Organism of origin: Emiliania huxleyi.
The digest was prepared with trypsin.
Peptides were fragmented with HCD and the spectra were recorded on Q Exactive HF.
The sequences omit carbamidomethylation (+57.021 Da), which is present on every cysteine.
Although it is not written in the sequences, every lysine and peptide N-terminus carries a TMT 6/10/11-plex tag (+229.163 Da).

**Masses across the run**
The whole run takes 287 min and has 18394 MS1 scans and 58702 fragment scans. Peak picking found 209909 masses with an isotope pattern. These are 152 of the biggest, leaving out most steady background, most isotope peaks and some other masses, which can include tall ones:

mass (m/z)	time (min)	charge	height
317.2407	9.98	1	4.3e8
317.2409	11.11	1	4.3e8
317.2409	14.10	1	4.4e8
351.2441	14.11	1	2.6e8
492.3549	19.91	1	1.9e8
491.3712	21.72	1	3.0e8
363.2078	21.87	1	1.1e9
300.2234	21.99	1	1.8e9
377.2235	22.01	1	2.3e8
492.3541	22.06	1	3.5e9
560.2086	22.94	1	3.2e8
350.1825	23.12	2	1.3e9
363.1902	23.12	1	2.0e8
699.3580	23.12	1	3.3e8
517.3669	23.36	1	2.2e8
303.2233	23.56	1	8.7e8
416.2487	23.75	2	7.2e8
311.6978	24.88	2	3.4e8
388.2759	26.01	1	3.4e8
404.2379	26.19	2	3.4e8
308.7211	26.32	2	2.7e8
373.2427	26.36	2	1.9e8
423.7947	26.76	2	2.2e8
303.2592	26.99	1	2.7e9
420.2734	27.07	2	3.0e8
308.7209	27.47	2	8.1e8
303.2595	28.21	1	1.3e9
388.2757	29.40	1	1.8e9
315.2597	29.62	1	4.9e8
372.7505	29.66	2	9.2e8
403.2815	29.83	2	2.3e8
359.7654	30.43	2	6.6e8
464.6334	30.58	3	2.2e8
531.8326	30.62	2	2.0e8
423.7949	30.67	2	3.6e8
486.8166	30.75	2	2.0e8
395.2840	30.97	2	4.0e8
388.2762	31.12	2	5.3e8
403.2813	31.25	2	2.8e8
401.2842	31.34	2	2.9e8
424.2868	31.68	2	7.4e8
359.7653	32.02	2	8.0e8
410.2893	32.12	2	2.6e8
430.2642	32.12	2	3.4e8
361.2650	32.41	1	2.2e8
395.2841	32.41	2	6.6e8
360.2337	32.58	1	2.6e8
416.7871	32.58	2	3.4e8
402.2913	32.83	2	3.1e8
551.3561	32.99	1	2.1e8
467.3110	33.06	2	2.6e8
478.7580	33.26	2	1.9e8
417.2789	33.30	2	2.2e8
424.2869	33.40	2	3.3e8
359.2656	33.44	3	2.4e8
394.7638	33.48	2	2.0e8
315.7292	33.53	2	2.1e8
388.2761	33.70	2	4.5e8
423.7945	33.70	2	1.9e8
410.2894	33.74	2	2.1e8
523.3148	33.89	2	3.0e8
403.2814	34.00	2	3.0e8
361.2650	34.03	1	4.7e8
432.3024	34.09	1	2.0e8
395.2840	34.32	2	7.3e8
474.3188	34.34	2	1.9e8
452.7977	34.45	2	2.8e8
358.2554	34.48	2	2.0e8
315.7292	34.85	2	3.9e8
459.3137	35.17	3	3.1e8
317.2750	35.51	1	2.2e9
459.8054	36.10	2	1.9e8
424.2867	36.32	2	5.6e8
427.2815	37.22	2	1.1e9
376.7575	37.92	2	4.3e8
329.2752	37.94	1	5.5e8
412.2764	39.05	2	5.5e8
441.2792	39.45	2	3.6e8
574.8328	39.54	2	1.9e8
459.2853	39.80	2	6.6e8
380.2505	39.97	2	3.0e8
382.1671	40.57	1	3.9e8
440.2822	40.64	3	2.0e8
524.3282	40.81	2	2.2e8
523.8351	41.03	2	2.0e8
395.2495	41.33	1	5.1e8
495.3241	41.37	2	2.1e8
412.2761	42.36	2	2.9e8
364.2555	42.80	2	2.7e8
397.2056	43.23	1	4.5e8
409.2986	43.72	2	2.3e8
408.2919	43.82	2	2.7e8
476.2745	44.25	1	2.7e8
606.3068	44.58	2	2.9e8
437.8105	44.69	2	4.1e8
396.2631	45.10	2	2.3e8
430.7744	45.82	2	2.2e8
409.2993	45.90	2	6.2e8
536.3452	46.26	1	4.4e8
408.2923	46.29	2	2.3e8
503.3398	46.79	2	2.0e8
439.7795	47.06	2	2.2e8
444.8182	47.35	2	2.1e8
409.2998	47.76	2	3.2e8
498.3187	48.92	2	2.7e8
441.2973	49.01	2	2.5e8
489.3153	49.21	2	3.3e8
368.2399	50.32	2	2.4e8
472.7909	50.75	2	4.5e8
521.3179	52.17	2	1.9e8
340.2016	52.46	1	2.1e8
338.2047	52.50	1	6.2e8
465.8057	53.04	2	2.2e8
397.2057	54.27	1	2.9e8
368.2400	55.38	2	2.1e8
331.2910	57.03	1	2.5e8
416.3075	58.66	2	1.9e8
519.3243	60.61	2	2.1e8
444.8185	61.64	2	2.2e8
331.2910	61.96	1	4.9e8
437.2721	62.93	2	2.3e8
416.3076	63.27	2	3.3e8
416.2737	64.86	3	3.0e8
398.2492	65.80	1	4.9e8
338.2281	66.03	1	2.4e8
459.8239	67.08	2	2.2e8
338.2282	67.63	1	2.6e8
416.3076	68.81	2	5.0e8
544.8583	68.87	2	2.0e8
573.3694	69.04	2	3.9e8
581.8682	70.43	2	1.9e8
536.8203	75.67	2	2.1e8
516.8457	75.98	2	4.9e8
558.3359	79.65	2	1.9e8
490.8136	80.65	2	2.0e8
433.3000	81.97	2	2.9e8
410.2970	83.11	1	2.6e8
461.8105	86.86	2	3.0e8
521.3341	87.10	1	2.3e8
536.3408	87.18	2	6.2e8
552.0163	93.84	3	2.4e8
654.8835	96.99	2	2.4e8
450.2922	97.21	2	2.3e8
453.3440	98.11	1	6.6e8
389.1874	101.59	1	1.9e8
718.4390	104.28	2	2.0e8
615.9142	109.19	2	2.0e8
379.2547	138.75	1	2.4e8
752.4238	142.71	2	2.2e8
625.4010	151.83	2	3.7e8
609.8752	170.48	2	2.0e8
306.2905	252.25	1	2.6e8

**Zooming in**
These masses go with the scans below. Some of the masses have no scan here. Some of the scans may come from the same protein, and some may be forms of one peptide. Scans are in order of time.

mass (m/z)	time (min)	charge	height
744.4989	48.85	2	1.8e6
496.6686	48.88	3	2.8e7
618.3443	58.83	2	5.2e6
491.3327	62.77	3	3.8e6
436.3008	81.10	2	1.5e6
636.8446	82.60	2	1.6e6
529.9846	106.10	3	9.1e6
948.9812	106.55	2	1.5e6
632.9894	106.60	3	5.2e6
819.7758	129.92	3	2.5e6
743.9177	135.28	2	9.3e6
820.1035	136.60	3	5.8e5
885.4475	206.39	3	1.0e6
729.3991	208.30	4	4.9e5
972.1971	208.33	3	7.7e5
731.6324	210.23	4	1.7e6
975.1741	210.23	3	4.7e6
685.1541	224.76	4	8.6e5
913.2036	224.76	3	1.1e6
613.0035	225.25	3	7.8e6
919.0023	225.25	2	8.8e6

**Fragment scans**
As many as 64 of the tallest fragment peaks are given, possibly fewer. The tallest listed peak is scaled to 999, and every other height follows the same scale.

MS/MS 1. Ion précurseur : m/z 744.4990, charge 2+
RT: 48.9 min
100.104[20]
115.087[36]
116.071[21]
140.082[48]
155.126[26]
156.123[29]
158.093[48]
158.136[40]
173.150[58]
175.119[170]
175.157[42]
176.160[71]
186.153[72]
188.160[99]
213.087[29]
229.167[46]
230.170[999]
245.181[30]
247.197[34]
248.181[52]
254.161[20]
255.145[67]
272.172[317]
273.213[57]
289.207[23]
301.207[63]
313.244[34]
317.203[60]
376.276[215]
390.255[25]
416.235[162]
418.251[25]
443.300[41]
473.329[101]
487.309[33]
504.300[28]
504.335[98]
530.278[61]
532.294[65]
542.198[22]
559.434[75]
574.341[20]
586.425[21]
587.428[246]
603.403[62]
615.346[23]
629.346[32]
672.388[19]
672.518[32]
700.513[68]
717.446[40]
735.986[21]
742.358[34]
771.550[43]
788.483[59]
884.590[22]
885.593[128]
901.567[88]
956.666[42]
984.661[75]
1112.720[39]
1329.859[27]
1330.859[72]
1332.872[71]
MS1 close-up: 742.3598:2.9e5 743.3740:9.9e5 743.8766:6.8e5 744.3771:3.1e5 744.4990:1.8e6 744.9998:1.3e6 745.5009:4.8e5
Top hit: KIANVQK
Estimated confidence: 0.99
Lower-ranked matches: none close
Ions assigned:
  230.170 whole tag
  376.276 y1
  443.300 b4²⁺
  487.309 y2-NH3
  504.335 y2
  559.434 a1
  587.428 b1
  603.403 y3
  672.518 a2
  700.513 b2
  717.446 y4
  735.986 parent-NH3²⁺
  771.550 b3
  788.483 y5
  885.593 b4
  901.567 y6
  956.666 a5
  984.661 b5
  1112.720 b6

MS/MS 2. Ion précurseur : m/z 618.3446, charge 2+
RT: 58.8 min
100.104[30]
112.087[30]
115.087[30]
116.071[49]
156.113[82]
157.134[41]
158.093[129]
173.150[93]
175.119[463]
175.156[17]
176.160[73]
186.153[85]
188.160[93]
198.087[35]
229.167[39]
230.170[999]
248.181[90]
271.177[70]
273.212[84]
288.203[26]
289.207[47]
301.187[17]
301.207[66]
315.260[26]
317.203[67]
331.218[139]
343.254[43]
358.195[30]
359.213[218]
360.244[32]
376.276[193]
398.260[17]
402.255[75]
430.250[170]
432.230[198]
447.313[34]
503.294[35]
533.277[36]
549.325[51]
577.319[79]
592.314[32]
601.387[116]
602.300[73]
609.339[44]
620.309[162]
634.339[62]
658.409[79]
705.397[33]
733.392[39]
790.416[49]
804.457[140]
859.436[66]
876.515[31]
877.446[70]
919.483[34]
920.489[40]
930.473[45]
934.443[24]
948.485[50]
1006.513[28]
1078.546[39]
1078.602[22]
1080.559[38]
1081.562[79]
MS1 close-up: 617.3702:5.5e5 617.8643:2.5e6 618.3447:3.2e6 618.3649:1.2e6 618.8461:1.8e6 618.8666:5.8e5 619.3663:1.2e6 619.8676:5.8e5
Top hit: SDTSIGSALR
Estimated confidence: 0.99
Lower-ranked matches: none close
Ions assigned:
  112.087 immonium R-NH3
  158.093 y1-NH3
  175.119 y1
  230.170 whole tag
  271.177 y2-NH3
  288.203 y2
  289.207 a1
  317.203 b1
  432.230 b2
  503.294 y5
  533.277 b3
  592.314 a4
  602.300 b4-H2O
  609.339 parent-H2O²⁺
  620.309 b4
  705.397 a5
  733.392 b5
  790.416 b6
  804.457 y8
  859.436 b7-H2O
  877.446 b7
  919.483 y9
  920.489 a8
  930.473 b8-H2O
  948.485 b8
Another precursor seems to contribute: EAFGPGAK, charge 2, m/z 617.86; its peaks: y1 376.276, b2 430.250, y2 447.313, b3 577.319, y4 601.387, b4 634.339, y5 658.409, y7 876.515

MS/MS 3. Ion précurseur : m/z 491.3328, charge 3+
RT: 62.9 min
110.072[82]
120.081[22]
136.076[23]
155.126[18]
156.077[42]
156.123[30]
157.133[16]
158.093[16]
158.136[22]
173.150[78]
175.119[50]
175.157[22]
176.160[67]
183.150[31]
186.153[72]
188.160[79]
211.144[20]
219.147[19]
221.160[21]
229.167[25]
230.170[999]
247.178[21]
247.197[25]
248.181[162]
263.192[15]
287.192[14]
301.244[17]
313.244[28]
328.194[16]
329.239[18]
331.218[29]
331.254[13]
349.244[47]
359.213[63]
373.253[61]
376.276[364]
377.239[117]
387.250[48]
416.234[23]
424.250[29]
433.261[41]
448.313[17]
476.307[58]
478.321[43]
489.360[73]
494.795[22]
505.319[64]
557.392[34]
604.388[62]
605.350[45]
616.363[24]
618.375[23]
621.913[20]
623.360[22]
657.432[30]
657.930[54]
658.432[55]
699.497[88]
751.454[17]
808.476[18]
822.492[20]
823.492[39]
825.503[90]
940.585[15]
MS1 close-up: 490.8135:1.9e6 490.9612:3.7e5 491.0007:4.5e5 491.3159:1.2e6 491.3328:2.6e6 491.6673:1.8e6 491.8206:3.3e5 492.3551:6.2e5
Top hit: EGKPIIK
Estimated confidence: 0.98
Lower-ranked matches: none close
Ions assigned:
  230.170 whole tag
  331.218 a1
  359.213 b1
  376.276 y1
  387.250 b3²⁺
  416.234 b2
  489.360 y2
  557.392 y6²⁺
  699.497 y4

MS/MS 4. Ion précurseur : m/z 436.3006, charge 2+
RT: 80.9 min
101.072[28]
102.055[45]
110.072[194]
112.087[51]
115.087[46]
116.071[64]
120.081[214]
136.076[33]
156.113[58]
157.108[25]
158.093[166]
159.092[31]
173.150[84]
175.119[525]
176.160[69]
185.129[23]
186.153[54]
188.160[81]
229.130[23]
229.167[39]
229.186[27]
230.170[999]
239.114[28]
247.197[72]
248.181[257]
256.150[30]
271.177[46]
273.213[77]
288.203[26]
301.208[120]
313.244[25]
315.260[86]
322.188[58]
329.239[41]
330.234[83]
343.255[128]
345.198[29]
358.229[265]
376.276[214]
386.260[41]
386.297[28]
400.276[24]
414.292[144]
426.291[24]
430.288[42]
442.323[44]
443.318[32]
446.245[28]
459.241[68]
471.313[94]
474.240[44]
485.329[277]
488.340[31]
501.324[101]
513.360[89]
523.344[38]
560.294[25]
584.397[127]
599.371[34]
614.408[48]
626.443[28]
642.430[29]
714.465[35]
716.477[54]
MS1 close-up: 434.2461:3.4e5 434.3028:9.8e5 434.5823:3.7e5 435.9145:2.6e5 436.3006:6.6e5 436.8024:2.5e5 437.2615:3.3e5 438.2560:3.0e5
Top hit: no reliable match

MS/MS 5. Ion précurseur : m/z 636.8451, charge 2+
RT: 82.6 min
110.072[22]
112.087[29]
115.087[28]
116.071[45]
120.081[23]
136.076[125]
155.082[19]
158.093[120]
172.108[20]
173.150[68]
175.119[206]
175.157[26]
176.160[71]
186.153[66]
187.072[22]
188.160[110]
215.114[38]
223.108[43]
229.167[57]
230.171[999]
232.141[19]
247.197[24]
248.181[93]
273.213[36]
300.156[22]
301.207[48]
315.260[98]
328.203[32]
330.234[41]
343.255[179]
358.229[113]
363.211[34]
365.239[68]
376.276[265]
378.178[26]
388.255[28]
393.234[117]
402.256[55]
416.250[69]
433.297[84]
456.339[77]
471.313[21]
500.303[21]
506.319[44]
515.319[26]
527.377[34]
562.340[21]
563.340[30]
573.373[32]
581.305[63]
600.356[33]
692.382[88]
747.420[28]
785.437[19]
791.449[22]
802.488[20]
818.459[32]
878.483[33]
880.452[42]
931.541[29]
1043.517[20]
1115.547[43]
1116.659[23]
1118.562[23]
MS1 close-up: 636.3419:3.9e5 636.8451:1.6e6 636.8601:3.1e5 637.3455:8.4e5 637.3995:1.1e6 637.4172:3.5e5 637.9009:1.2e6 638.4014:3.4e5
Top hit: YIGEVSYGR
Estimated confidence: 0.99
Lower-ranked matches: none close
Ions assigned:
  112.087 immonium R-NH3
  136.076 immonium Y
  158.093 y1-NH3
  175.119 y1
  215.114 y2-NH3
  230.171 whole tag
  232.141 y2
  300.156 internal IGE
  365.239 a1
  378.178 y3-NH3
  393.234 b1
  506.319 b2
  563.340 b3
  581.305 y5
  692.382 b4
  791.449 b5
  878.483 b6
  880.452 y8

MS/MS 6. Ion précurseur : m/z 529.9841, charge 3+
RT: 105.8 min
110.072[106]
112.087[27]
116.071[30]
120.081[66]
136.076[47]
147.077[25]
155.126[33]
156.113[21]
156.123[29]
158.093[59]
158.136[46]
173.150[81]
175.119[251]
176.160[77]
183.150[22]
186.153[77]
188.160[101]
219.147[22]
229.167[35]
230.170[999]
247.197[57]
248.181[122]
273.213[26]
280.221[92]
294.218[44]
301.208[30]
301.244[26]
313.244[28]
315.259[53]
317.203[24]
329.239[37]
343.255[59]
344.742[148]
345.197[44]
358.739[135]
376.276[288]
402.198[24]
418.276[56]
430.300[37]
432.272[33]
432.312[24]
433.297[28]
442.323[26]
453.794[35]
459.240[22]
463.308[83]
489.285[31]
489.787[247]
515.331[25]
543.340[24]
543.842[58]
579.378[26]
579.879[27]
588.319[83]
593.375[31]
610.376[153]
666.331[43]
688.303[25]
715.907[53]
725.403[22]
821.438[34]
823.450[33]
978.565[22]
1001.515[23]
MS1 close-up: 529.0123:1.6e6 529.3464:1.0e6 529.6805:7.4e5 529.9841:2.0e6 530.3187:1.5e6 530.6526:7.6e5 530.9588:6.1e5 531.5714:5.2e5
Top hit: KEFDFSK
Estimated confidence: 0.99
Lower-ranked matches: none close
Ions assigned:
  120.081 immonium F
  230.170 whole tag
  294.218 b1²⁺
  358.739 b2²⁺
  376.276 y1
  432.272 b3²⁺
  463.308 y2
  489.787 b4²⁺
  610.376 y3
  725.403 y4
  978.565 b4
  1001.515 y6

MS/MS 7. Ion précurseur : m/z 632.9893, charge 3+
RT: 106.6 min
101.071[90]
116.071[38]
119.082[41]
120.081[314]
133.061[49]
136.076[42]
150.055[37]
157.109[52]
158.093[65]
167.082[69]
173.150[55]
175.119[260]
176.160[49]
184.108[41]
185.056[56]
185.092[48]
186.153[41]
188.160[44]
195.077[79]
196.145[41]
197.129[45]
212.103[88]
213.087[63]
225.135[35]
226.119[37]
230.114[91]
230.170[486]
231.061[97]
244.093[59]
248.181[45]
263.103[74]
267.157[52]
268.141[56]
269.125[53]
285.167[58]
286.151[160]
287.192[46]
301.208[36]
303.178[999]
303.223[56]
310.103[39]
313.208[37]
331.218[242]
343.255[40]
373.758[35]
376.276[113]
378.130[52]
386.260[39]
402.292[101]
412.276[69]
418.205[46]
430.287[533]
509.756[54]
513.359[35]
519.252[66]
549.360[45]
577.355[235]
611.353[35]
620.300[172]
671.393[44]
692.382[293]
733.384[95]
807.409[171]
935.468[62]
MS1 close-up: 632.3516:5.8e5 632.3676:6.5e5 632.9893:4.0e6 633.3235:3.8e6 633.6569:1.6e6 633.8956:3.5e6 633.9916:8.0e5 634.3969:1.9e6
Top hit: TVFDDQTQLTTDQR
Estimated confidence: 0.99
Lower-ranked matches: none close
Ions assigned:
  101.071 immonium Q
  120.081 immonium F
  157.109 y1-H2O
  158.093 y1-NH3
  175.119 y1
  212.103 internal QT-H2O
  230.114 internal QT
  230.170 whole tag
  231.061 internal DD
  244.093 internal DQ
  263.103 internal FD
  285.167 y2-H2O
  286.151 y2-NH3
  303.178 y2
  303.223 a1
  331.218 b1
  378.130 internal FDD
  402.292 a2
  412.276 b2-H2O
  418.205 y3
  430.287 b2
  519.252 y4
  549.360 a3
  577.355 b3
  620.300 y5
  692.382 b4
  733.384 y6
  807.409 b5
  935.468 b6

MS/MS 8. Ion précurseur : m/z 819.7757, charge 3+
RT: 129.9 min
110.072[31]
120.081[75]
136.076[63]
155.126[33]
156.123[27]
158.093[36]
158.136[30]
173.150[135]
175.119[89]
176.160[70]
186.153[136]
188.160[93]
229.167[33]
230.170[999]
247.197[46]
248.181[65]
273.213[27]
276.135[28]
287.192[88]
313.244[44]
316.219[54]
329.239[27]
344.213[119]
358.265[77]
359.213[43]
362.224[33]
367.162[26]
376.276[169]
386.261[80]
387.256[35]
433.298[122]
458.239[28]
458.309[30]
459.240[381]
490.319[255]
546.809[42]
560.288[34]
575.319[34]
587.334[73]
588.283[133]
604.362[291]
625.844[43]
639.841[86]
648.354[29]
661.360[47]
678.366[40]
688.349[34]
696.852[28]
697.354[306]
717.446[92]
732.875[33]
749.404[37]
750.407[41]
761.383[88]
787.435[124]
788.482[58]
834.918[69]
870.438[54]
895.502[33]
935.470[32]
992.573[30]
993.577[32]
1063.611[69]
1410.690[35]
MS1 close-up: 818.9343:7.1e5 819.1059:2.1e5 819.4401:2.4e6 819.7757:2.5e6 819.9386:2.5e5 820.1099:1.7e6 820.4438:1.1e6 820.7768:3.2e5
Top hit: NDEFKGEDAGFAINGGK with an M+1 precursor
Estimated confidence: 0.99
Lower-ranked matches: none close
Ions assigned:
  120.081 immonium F
  230.170 whole tag
  276.135 internal AGF
  316.219 a1
  344.213 b1
  358.265 y1-H2O
  376.276 y1
  433.298 y2
  459.240 b2
  490.319 y3
  546.809 b5²⁺
  560.288 a3
  575.319 b6²⁺
  587.334 y4-NH3
  588.283 b3
  604.362 y4
  639.841 b7²⁺
  688.349 b8-H2O²⁺
  697.354 b8²⁺
  717.446 y5
  732.875 b9²⁺
  749.404 internal DEFK
  750.407 internal DEFK 13C
  761.383 b10²⁺
  788.482 y6
  834.918 b11²⁺
  870.438 b12²⁺
  992.573 y8
  993.577 y8 13C
  1063.611 y9

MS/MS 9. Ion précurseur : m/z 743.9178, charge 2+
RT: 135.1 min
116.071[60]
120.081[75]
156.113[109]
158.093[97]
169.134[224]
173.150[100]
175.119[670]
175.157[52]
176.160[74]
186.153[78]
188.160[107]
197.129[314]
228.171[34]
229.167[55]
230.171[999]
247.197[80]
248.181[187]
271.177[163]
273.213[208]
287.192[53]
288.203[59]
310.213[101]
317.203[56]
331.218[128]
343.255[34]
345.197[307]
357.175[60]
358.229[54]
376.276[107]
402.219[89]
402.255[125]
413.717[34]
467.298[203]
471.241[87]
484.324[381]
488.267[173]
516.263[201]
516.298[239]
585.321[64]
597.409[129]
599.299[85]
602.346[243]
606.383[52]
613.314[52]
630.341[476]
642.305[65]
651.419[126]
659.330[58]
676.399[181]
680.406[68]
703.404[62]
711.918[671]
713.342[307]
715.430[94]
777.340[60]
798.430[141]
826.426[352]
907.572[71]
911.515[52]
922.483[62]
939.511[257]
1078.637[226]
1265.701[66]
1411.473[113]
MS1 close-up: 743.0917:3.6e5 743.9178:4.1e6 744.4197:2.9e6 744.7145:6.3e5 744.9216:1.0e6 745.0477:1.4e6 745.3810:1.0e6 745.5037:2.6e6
Top hit: DGNM[Oxidation]NLIPVIR
Estimated confidence: 0.99
Lower-ranked matches: none close
Ions assigned:
  158.093 y1-NH3
  175.119 y1
  230.171 whole tag
  271.177 y2-NH3
  288.203 y2
  310.213 internal IPV
  317.203 a1
  345.197 b1
  402.219 b2
  467.298 y4-NH3
  484.324 y4
  488.267 a3
  516.263 b3
  597.409 y5
  599.299 b4-CH4SO
  711.918 parent-CH4SO²⁺
  713.342 b5-CH4SO
  777.340 b5
  826.426 b6-CH4SO
  907.572 y8-CH4SO
  939.511 b7-CH4SO
  1078.637 y10-CH4SO

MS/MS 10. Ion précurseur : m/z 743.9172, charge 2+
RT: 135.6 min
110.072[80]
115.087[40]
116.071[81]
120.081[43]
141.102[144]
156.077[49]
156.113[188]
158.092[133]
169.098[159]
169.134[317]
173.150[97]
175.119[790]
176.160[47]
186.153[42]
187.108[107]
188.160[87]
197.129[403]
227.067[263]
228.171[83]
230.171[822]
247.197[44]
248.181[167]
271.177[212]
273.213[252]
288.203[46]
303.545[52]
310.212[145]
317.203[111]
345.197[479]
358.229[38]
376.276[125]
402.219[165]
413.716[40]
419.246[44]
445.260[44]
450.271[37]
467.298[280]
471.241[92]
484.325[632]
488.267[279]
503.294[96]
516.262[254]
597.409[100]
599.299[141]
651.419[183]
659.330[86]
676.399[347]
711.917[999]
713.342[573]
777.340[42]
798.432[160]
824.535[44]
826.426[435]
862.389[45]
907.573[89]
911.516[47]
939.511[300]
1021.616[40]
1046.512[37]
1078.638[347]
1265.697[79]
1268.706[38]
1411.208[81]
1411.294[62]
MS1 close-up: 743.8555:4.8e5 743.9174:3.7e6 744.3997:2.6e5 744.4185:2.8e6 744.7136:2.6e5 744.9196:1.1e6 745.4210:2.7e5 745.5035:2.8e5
The same precursor as scan 9. Recurring here: scan 9's b1, b2, b3, b5, y1, y2, y4 and y5.
Top hit: DGNM[Oxidation]NLIPVIR
Estimated confidence: 0.99
Lower-ranked matches: none close
Ions assigned:
  158.092 y1-NH3
  175.119 y1
  230.171 whole tag
  271.177 y2-NH3
  288.203 y2
  310.212 internal IPV
  317.203 a1
  345.197 b1
  402.219 b2
  467.298 y4-NH3
  484.325 y4
  488.267 a3
  516.262 b3
  597.409 y5
  599.299 b4-CH4SO
  711.917 parent-CH4SO²⁺
  713.342 b5-CH4SO
  777.340 b5
  824.535 y7
  826.426 b6-CH4SO
  907.573 y8-CH4SO
  939.511 b7-CH4SO
  1021.616 y9-CH4SO
  1078.638 y10-CH4SO

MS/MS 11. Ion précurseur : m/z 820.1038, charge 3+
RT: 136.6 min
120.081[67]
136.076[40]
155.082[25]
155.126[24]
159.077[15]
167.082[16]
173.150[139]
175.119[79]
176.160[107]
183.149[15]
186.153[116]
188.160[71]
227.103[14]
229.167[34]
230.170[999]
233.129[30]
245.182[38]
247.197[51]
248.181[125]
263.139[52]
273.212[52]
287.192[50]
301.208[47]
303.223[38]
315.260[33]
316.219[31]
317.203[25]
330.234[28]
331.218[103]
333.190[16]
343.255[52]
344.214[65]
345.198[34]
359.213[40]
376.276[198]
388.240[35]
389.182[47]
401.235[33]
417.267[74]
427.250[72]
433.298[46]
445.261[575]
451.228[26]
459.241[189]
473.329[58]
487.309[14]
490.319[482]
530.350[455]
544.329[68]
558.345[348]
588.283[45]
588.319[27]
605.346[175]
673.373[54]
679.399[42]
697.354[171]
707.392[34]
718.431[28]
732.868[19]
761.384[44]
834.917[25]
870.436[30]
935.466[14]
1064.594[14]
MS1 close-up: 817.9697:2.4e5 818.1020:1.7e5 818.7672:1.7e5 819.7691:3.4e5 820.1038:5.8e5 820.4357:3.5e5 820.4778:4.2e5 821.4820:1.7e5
Top hit: NDEFKGEDAGFAIN[Deamidated]GGK with an M+1 precursor
Estimated confidence: 0.90
Lower-ranked matches: none close
Ions assigned:
  120.081 immonium F
  230.170 whole tag
  316.219 a1
  344.214 b1
  376.276 y1
  433.298 y2
  459.241 b2
  490.319 y3
  544.329 internal KGE
  588.283 b3
  588.319 y4-NH3
  605.346 y4
  697.354 b8²⁺
  718.431 y5
  732.868 b9²⁺
  761.384 b10²⁺
  834.917 b11²⁺
  870.436 b12²⁺
  1064.594 y9

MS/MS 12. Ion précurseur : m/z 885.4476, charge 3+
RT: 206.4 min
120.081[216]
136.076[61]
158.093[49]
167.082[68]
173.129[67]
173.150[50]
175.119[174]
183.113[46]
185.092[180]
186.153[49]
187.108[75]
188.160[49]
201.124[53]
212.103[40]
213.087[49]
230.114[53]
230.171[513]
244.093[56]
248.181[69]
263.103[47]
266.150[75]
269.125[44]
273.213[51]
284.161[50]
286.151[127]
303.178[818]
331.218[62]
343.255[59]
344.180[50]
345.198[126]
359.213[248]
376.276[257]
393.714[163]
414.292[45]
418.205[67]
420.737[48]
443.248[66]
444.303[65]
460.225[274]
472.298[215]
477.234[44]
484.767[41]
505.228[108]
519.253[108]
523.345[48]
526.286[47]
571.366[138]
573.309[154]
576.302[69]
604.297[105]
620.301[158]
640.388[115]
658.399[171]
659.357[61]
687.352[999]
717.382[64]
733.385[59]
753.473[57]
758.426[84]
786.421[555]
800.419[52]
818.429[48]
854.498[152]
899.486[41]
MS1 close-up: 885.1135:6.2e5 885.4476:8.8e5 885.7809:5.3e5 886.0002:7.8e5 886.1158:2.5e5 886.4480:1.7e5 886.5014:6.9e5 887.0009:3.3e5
Top hit: DDLNVVTTVFDDQTQLTTDQR with an M+1 precursor
Estimated confidence: 0.99
Lower-ranked matches: none close
Ions assigned:
  120.081 immonium F
  158.093 y1-NH3
  173.129 internal VT-CO
  175.119 y1
  183.113 internal VT-H2O
  201.124 internal VT
  212.103 internal QT-H2O
  230.114 internal QT
  230.171 whole tag
  244.093 internal DQ
  263.103 internal FD
  286.151 y2-NH3
  303.178 y2
  345.198 b1
  418.205 y3
  460.225 b2
  519.253 y4
  573.309 b3
  620.301 y5
  659.357 a4
  687.352 b4
  733.385 y6
  758.426 a5
  786.421 b5

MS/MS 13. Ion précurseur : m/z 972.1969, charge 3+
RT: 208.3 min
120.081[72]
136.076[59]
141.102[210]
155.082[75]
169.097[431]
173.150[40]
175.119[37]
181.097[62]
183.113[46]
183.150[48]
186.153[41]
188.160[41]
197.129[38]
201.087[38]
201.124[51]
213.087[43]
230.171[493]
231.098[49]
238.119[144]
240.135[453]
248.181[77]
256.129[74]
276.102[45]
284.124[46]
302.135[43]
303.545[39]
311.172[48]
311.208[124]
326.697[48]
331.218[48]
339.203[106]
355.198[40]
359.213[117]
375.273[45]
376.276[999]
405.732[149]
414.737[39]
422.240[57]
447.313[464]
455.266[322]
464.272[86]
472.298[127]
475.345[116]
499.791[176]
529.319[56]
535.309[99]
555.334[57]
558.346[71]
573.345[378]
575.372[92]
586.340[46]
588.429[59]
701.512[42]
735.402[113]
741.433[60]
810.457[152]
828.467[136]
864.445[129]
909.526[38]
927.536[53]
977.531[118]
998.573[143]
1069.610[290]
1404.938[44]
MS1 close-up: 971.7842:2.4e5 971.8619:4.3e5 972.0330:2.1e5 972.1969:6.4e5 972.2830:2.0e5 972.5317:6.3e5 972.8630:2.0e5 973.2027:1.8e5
Top hit: ELTPASVAAPAAVTEAEVLECQAK with an M+1 precursor
Estimated confidence: 0.99
Lower-ranked matches: none close
Ions assigned:
  141.102 internal PA-CO
  169.097 internal PA
  183.113 internal VT-H2O
  201.087 internal EA
  201.124 internal VT
  213.087 internal TE-H2O
  230.171 whole tag
  231.098 internal TE
  238.119 internal PAS-H2O
  240.135 internal AAP
  256.129 internal PAS
  284.124 internal TEA-H2O
  302.135 internal TEA
  311.172 internal AAPA
  331.218 a1
  339.203 internal VAAP
  355.198 internal PASV
  359.213 b1
  376.276 y1
  447.313 y2
  472.298 b2
  555.334 b3-H2O
  558.346 y3-NH3
  573.345 b3
  575.372 y3
  735.402 y4
  741.433 b5
  810.457 b6-H2O
  828.467 b6
  864.445 y5
  909.526 b7-H2O
  927.536 b7
  977.531 y6
  998.573 b8
  1069.610 b9

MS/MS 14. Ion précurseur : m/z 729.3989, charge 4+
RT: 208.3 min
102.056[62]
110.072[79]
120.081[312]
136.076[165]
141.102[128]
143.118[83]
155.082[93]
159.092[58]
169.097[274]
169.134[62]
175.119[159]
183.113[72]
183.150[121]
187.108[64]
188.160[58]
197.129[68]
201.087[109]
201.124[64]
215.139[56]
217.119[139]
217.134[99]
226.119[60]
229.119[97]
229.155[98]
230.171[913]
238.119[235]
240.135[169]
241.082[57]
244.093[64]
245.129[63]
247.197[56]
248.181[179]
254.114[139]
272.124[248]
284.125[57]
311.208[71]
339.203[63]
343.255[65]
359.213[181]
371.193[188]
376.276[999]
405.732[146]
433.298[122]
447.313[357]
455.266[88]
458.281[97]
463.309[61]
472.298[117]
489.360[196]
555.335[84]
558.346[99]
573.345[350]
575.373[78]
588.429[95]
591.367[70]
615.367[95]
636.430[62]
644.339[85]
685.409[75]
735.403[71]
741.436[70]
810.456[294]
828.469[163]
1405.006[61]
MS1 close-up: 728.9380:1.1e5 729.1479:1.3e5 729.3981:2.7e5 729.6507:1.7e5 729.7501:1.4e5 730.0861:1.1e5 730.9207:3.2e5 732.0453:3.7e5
Top hit: ELTPASVAAPAAVTEAEVLECQAK with an M+1 precursor
Estimated confidence: 0.90
Lower-ranked matches: none close
Ions assigned:
  102.056 immonium E
  230.171 whole tag
  240.135 internal AAP
  339.203 internal VAAP
  359.213 b1
  376.276 y1
  447.313 y2
  472.298 b2
  555.335 b3-H2O
  558.346 y3-NH3
  573.345 b3
  575.373 y3
  735.403 y4
  741.436 b5
  810.456 b6-H2O
  828.469 b6

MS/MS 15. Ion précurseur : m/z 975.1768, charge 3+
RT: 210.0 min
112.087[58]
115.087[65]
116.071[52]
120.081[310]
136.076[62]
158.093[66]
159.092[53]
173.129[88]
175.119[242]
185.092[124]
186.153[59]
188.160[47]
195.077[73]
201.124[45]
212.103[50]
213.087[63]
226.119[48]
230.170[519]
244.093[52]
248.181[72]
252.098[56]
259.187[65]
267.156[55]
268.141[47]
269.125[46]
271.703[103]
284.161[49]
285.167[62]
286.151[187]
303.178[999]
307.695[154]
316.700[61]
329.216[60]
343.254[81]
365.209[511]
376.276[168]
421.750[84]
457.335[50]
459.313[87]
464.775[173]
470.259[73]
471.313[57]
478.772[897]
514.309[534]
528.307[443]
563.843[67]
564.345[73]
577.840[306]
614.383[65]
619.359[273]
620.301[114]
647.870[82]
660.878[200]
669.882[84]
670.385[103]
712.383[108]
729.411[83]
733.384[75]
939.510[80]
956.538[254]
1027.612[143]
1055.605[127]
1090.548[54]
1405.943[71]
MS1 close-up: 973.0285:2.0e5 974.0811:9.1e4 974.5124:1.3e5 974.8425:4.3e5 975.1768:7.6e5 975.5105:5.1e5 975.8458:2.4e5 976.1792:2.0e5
Top hit: LRDDLNVVTTVFDDQTQLTTDQR with an M+1 precursor
Estimated confidence: 0.99
Lower-ranked matches: none close
Ions assigned:
  112.087 immonium R-NH3
  120.081 immonium F
  158.093 y1-NH3
  173.129 internal VT-CO
  175.119 y1
  201.124 internal VT
  230.170 whole tag
  244.093 internal DQ
  285.167 y2-H2O
  286.151 y2-NH3
  303.178 y2
  307.695 b3²⁺
  343.254 b1
  365.209 b4²⁺
  421.750 b5²⁺
  470.259 b6-NH3²⁺
  478.772 b6²⁺
  528.307 b7²⁺
  577.840 b8²⁺
  614.383 b3
  619.359 b9-H2O²⁺
  620.301 y5
  669.882 b10-H2O²⁺
  670.385 b10-H2O²⁺ 13C
  712.383 b4-NH3
  729.411 b4
  733.384 y6
  939.510 b6-NH3
  956.538 b6
  1027.612 a7
  1055.605 b7
  1090.548 y9

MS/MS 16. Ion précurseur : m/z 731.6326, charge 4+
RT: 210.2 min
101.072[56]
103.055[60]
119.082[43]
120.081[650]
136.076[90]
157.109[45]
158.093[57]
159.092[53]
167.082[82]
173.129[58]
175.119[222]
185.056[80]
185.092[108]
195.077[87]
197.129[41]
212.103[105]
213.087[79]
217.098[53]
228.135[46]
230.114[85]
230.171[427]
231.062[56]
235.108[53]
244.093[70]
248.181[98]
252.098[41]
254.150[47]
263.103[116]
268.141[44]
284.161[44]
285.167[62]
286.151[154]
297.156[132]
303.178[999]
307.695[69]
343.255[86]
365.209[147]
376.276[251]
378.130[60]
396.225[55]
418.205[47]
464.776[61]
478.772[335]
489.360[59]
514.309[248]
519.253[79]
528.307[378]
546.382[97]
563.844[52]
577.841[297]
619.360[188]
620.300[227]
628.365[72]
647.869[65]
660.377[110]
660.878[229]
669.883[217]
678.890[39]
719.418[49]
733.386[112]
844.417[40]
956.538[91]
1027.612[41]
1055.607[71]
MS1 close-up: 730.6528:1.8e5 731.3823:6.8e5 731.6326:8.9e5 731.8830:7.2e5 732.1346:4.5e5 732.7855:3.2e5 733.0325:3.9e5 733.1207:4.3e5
Top hit: LRDDLNVVTTVFDDQTQLTTDQR with an M+1 precursor
Estimated confidence: 0.99
Lower-ranked matches: none close
Ions assigned:
  101.072 immonium Q
  120.081 immonium F
  157.109 y1-H2O
  158.093 y1-NH3
  175.119 y1
  212.103 internal QT-H2O
  228.135 internal LN
  230.114 internal QT
  230.171 whole tag
  231.062 internal DD
  235.108 internal FD-CO
  244.093 internal DQ
  263.103 internal FD
  285.167 y2-H2O
  286.151 y2-NH3
  303.178 y2
  307.695 b3²⁺
  343.255 b1
  365.209 b4²⁺
  378.130 internal FDD
  418.205 y3
  478.772 b6²⁺
  519.253 y4
  528.307 b7²⁺
  577.841 b8²⁺
  619.360 b9-H2O²⁺
  620.300 y5
  628.365 b9²⁺
  669.883 b10-H2O²⁺
  678.890 b10²⁺
  719.418 b11-H2O²⁺
  733.386 y6
  844.417 y7-NH3
  956.538 b6
  1027.612 a7
  1055.607 b7

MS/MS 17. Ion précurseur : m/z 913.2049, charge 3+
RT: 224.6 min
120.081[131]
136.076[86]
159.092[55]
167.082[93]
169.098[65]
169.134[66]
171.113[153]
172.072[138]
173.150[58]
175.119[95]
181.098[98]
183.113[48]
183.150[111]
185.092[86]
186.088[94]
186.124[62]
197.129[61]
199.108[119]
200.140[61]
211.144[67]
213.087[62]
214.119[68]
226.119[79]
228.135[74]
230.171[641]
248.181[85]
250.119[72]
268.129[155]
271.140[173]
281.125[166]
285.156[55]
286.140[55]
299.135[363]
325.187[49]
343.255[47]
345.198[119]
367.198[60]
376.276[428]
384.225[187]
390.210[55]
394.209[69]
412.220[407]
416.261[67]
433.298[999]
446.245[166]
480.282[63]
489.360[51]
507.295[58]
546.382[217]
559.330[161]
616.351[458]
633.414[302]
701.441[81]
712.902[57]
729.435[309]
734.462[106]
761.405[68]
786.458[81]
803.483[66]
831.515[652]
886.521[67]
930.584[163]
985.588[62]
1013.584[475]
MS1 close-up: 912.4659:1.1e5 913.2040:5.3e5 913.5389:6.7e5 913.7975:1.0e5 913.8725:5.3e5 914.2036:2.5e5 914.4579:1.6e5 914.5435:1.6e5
Top hit: DTLGIGQVPSNLIGNVVPTSIGK
Estimated confidence: 0.99
Lower-ranked matches: none close
Ions assigned:
  167.082 internal PS-H2O
  169.134 internal VP-CO
  171.113 internal LG
  172.072 internal GN
  181.098 internal PT-H2O
  185.092 internal PS
  186.088 internal GQ
  186.124 internal NV-CO
  197.129 internal VP
  199.108 internal PT
  200.140 internal QV-CO
  214.119 internal NV
  228.135 internal QV
  230.171 whole tag
  268.129 internal PTS-H2O
  271.140 internal GNV
  281.125 internal PSN-H2O
  285.156 internal GQV
  286.140 internal PTS
  299.135 internal PSN
  325.187 internal QVP
  345.198 b1
  376.276 y1
  384.225 internal IGNV
  412.220 internal QVPS
  416.261 y6²⁺
  433.298 y2
  446.245 b2
  546.382 y3
  559.330 b3
  616.351 b4
  633.414 y4
  701.441 a5
  729.435 b5
  734.462 y5
  786.458 b6
  831.515 y6
  930.584 y7
  985.588 a8
  1013.584 b8

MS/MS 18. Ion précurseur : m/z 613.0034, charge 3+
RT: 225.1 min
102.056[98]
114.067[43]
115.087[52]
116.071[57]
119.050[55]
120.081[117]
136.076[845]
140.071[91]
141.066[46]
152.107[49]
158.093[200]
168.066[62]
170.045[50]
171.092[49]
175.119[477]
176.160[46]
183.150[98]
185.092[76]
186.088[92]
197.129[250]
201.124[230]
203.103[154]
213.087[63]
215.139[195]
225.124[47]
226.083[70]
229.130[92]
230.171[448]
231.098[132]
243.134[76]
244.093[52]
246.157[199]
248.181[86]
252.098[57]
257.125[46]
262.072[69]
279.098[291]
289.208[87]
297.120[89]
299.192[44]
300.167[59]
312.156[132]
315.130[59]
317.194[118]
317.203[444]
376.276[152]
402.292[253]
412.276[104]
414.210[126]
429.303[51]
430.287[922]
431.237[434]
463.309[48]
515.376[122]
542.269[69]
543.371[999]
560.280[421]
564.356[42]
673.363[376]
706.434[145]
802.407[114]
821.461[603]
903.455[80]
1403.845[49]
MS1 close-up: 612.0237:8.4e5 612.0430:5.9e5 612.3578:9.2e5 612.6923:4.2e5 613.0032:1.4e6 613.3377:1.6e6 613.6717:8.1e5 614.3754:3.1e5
Top hit: SIIYDLTELENAAR
Estimated confidence: 0.99
Lower-ranked matches: none close
Ions assigned:
  102.056 immonium E
  136.076 immonium Y
  158.093 y1-NH3
  175.119 y1
  186.088 internal NA
  197.129 internal LT-H2O
  203.103 internal TE-CO
  213.087 internal TE-H2O
  215.139 internal LT
  225.124 internal EL-H2O
  226.083 internal EN-H2O
  229.130 y2-NH3
  230.171 whole tag
  231.098 internal TE
  243.134 internal EL
  244.093 internal EN
  246.157 y2
  257.125 internal NAA
  279.098 internal YD
  289.208 a1
  297.120 internal ENA-H2O
  300.167 y3-NH3
  315.130 internal ENA
  317.194 y3
  317.203 b1
  402.292 a2
  412.276 b2-H2O
  414.210 y4-NH3
  430.287 b2
  431.237 y4
  515.376 a3
  542.269 y5-H2O
  543.371 b3
  560.280 y5
  673.363 y6
  706.434 b4
  802.407 y7
  821.461 b5
  903.455 y8

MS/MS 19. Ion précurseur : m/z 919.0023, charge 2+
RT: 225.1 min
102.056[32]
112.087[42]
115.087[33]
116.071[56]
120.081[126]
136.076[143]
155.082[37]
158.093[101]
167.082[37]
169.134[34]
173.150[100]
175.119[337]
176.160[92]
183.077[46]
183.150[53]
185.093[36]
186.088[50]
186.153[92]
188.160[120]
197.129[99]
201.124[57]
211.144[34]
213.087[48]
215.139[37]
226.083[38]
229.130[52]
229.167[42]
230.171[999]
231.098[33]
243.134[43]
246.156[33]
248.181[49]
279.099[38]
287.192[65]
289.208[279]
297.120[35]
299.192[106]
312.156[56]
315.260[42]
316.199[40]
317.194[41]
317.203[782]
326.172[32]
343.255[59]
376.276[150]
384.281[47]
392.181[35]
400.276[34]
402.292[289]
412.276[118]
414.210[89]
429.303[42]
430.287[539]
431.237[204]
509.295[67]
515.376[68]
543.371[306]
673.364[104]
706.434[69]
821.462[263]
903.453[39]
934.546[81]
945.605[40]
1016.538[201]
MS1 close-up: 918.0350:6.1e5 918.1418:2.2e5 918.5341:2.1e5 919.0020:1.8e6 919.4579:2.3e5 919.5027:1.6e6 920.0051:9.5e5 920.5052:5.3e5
Same neutral mass as scan 18, in a different charge state and at about the same time. Recurring here: that scan's b4, b5, y1, y2, y3, y4, y6 and y8.
Top hit: SIIYDLTELENAAR
Estimated confidence: 0.99
Lower-ranked matches: none close
Ions assigned:
  102.056 immonium E
  112.087 immonium R-NH3
  136.076 immonium Y
  158.093 y1-NH3
  175.119 y1
  186.088 internal NA
  197.129 internal LT-H2O
  213.087 internal TE-H2O
  215.139 internal LT
  229.130 y2-NH3
  230.171 whole tag
  231.098 internal TE
  243.134 internal EL
  246.156 y2
  279.099 internal YD
  289.208 a1
  317.194 y3
  317.203 b1
  392.181 internal IYD
  402.292 a2
  412.276 b2-H2O
  414.210 y4-NH3
  430.287 b2
  431.237 y4
  515.376 a3
  543.371 b3
  673.364 y6
  706.434 b4
  821.462 b5
  903.453 y8
  934.546 b6
  1016.538 y9

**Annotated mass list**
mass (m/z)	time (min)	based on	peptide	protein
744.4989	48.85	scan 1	KIANVQK	Uncharacterized protein (R1FF97)
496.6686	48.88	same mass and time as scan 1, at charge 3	KIANVQK	Uncharacterized protein (R1FF97)
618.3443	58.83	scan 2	SDTSIGSALR	Uncharacterized protein (R1FJY3)
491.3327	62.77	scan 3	EGKPIIK	Uncharacterized protein (A0A7S3SZZ0)
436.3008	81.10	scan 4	unlabelled	-
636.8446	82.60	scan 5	YIGEVSYGR	Uncharacterized protein (A0A7S3SZZ0)
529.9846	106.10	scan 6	KEFDFSK	Uncharacterized protein (R1FF97)
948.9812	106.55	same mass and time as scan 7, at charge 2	TVFDDQTQLTTDQR	Uncharacterized protein (R1FF97)
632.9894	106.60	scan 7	TVFDDQTQLTTDQR	Uncharacterized protein (R1FF97)
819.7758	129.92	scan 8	NDEFKGEDAGFAINGGK with an M+1 precursor	Uncharacterized protein (R1FJY3)
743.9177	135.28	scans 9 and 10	DGNM[Oxidation]NLIPVIR	Uncharacterized protein (R1FF97)
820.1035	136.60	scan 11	NDEFKGEDAGFAIN[Deamidated]GGK with an M+1 precursor	Uncharacterized protein (R1FJY3)
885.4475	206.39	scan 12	DDLNVVTTVFDDQTQLTTDQR with an M+1 precursor	Uncharacterized protein (R1FF97)
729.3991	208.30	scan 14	ELTPASVAAPAAVTEAEVLECQAK with an M+1 precursor	Uncharacterized protein (R1FJY3)
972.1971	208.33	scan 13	ELTPASVAAPAAVTEAEVLECQAK with an M+1 precursor	Uncharacterized protein (R1FJY3)
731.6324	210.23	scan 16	LRDDLNVVTTVFDDQTQLTTDQR with an M+1 precursor	Uncharacterized protein (R1FF97)
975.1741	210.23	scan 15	LRDDLNVVTTVFDDQTQLTTDQR with an M+1 precursor	Uncharacterized protein (R1FF97)
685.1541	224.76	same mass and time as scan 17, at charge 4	DTLGIGQVPSNLIGNVVPTSIGK	Uncharacterized protein (R1FJY3)
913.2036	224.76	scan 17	DTLGIGQVPSNLIGNVVPTSIGK	Uncharacterized protein (R1FJY3)
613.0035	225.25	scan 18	SIIYDLTELENAAR	Uncharacterized protein (R1FF97)
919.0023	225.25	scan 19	SIIYDLTELENAAR	Uncharacterized protein (R1FF97)

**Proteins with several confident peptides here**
- Scans 1, 6, 7, 9, 10, 12, 15, 16, 18 and 19: 7 peptides of Uncharacterized protein (EMIHUDRAFT_460492, R1FF97). These scans cover residues 71-111, 114-127 and 139-145 of its 442 residues.
- Scans 2, 8, 11, 13, 14 and 17: 4 peptides of Uncharacterized protein (EMIHUDRAFT_362889, R1FJY3). These scans cover residues 35-44, 48-94 and 162-178 of its 408 residues.
- Scans 3 and 5: 2 peptides of Uncharacterized protein (EHUX00137_LOCUS29955, A0A7S3SZZ0). These scans cover residues 113-121 and 165-171 of its 209 residues.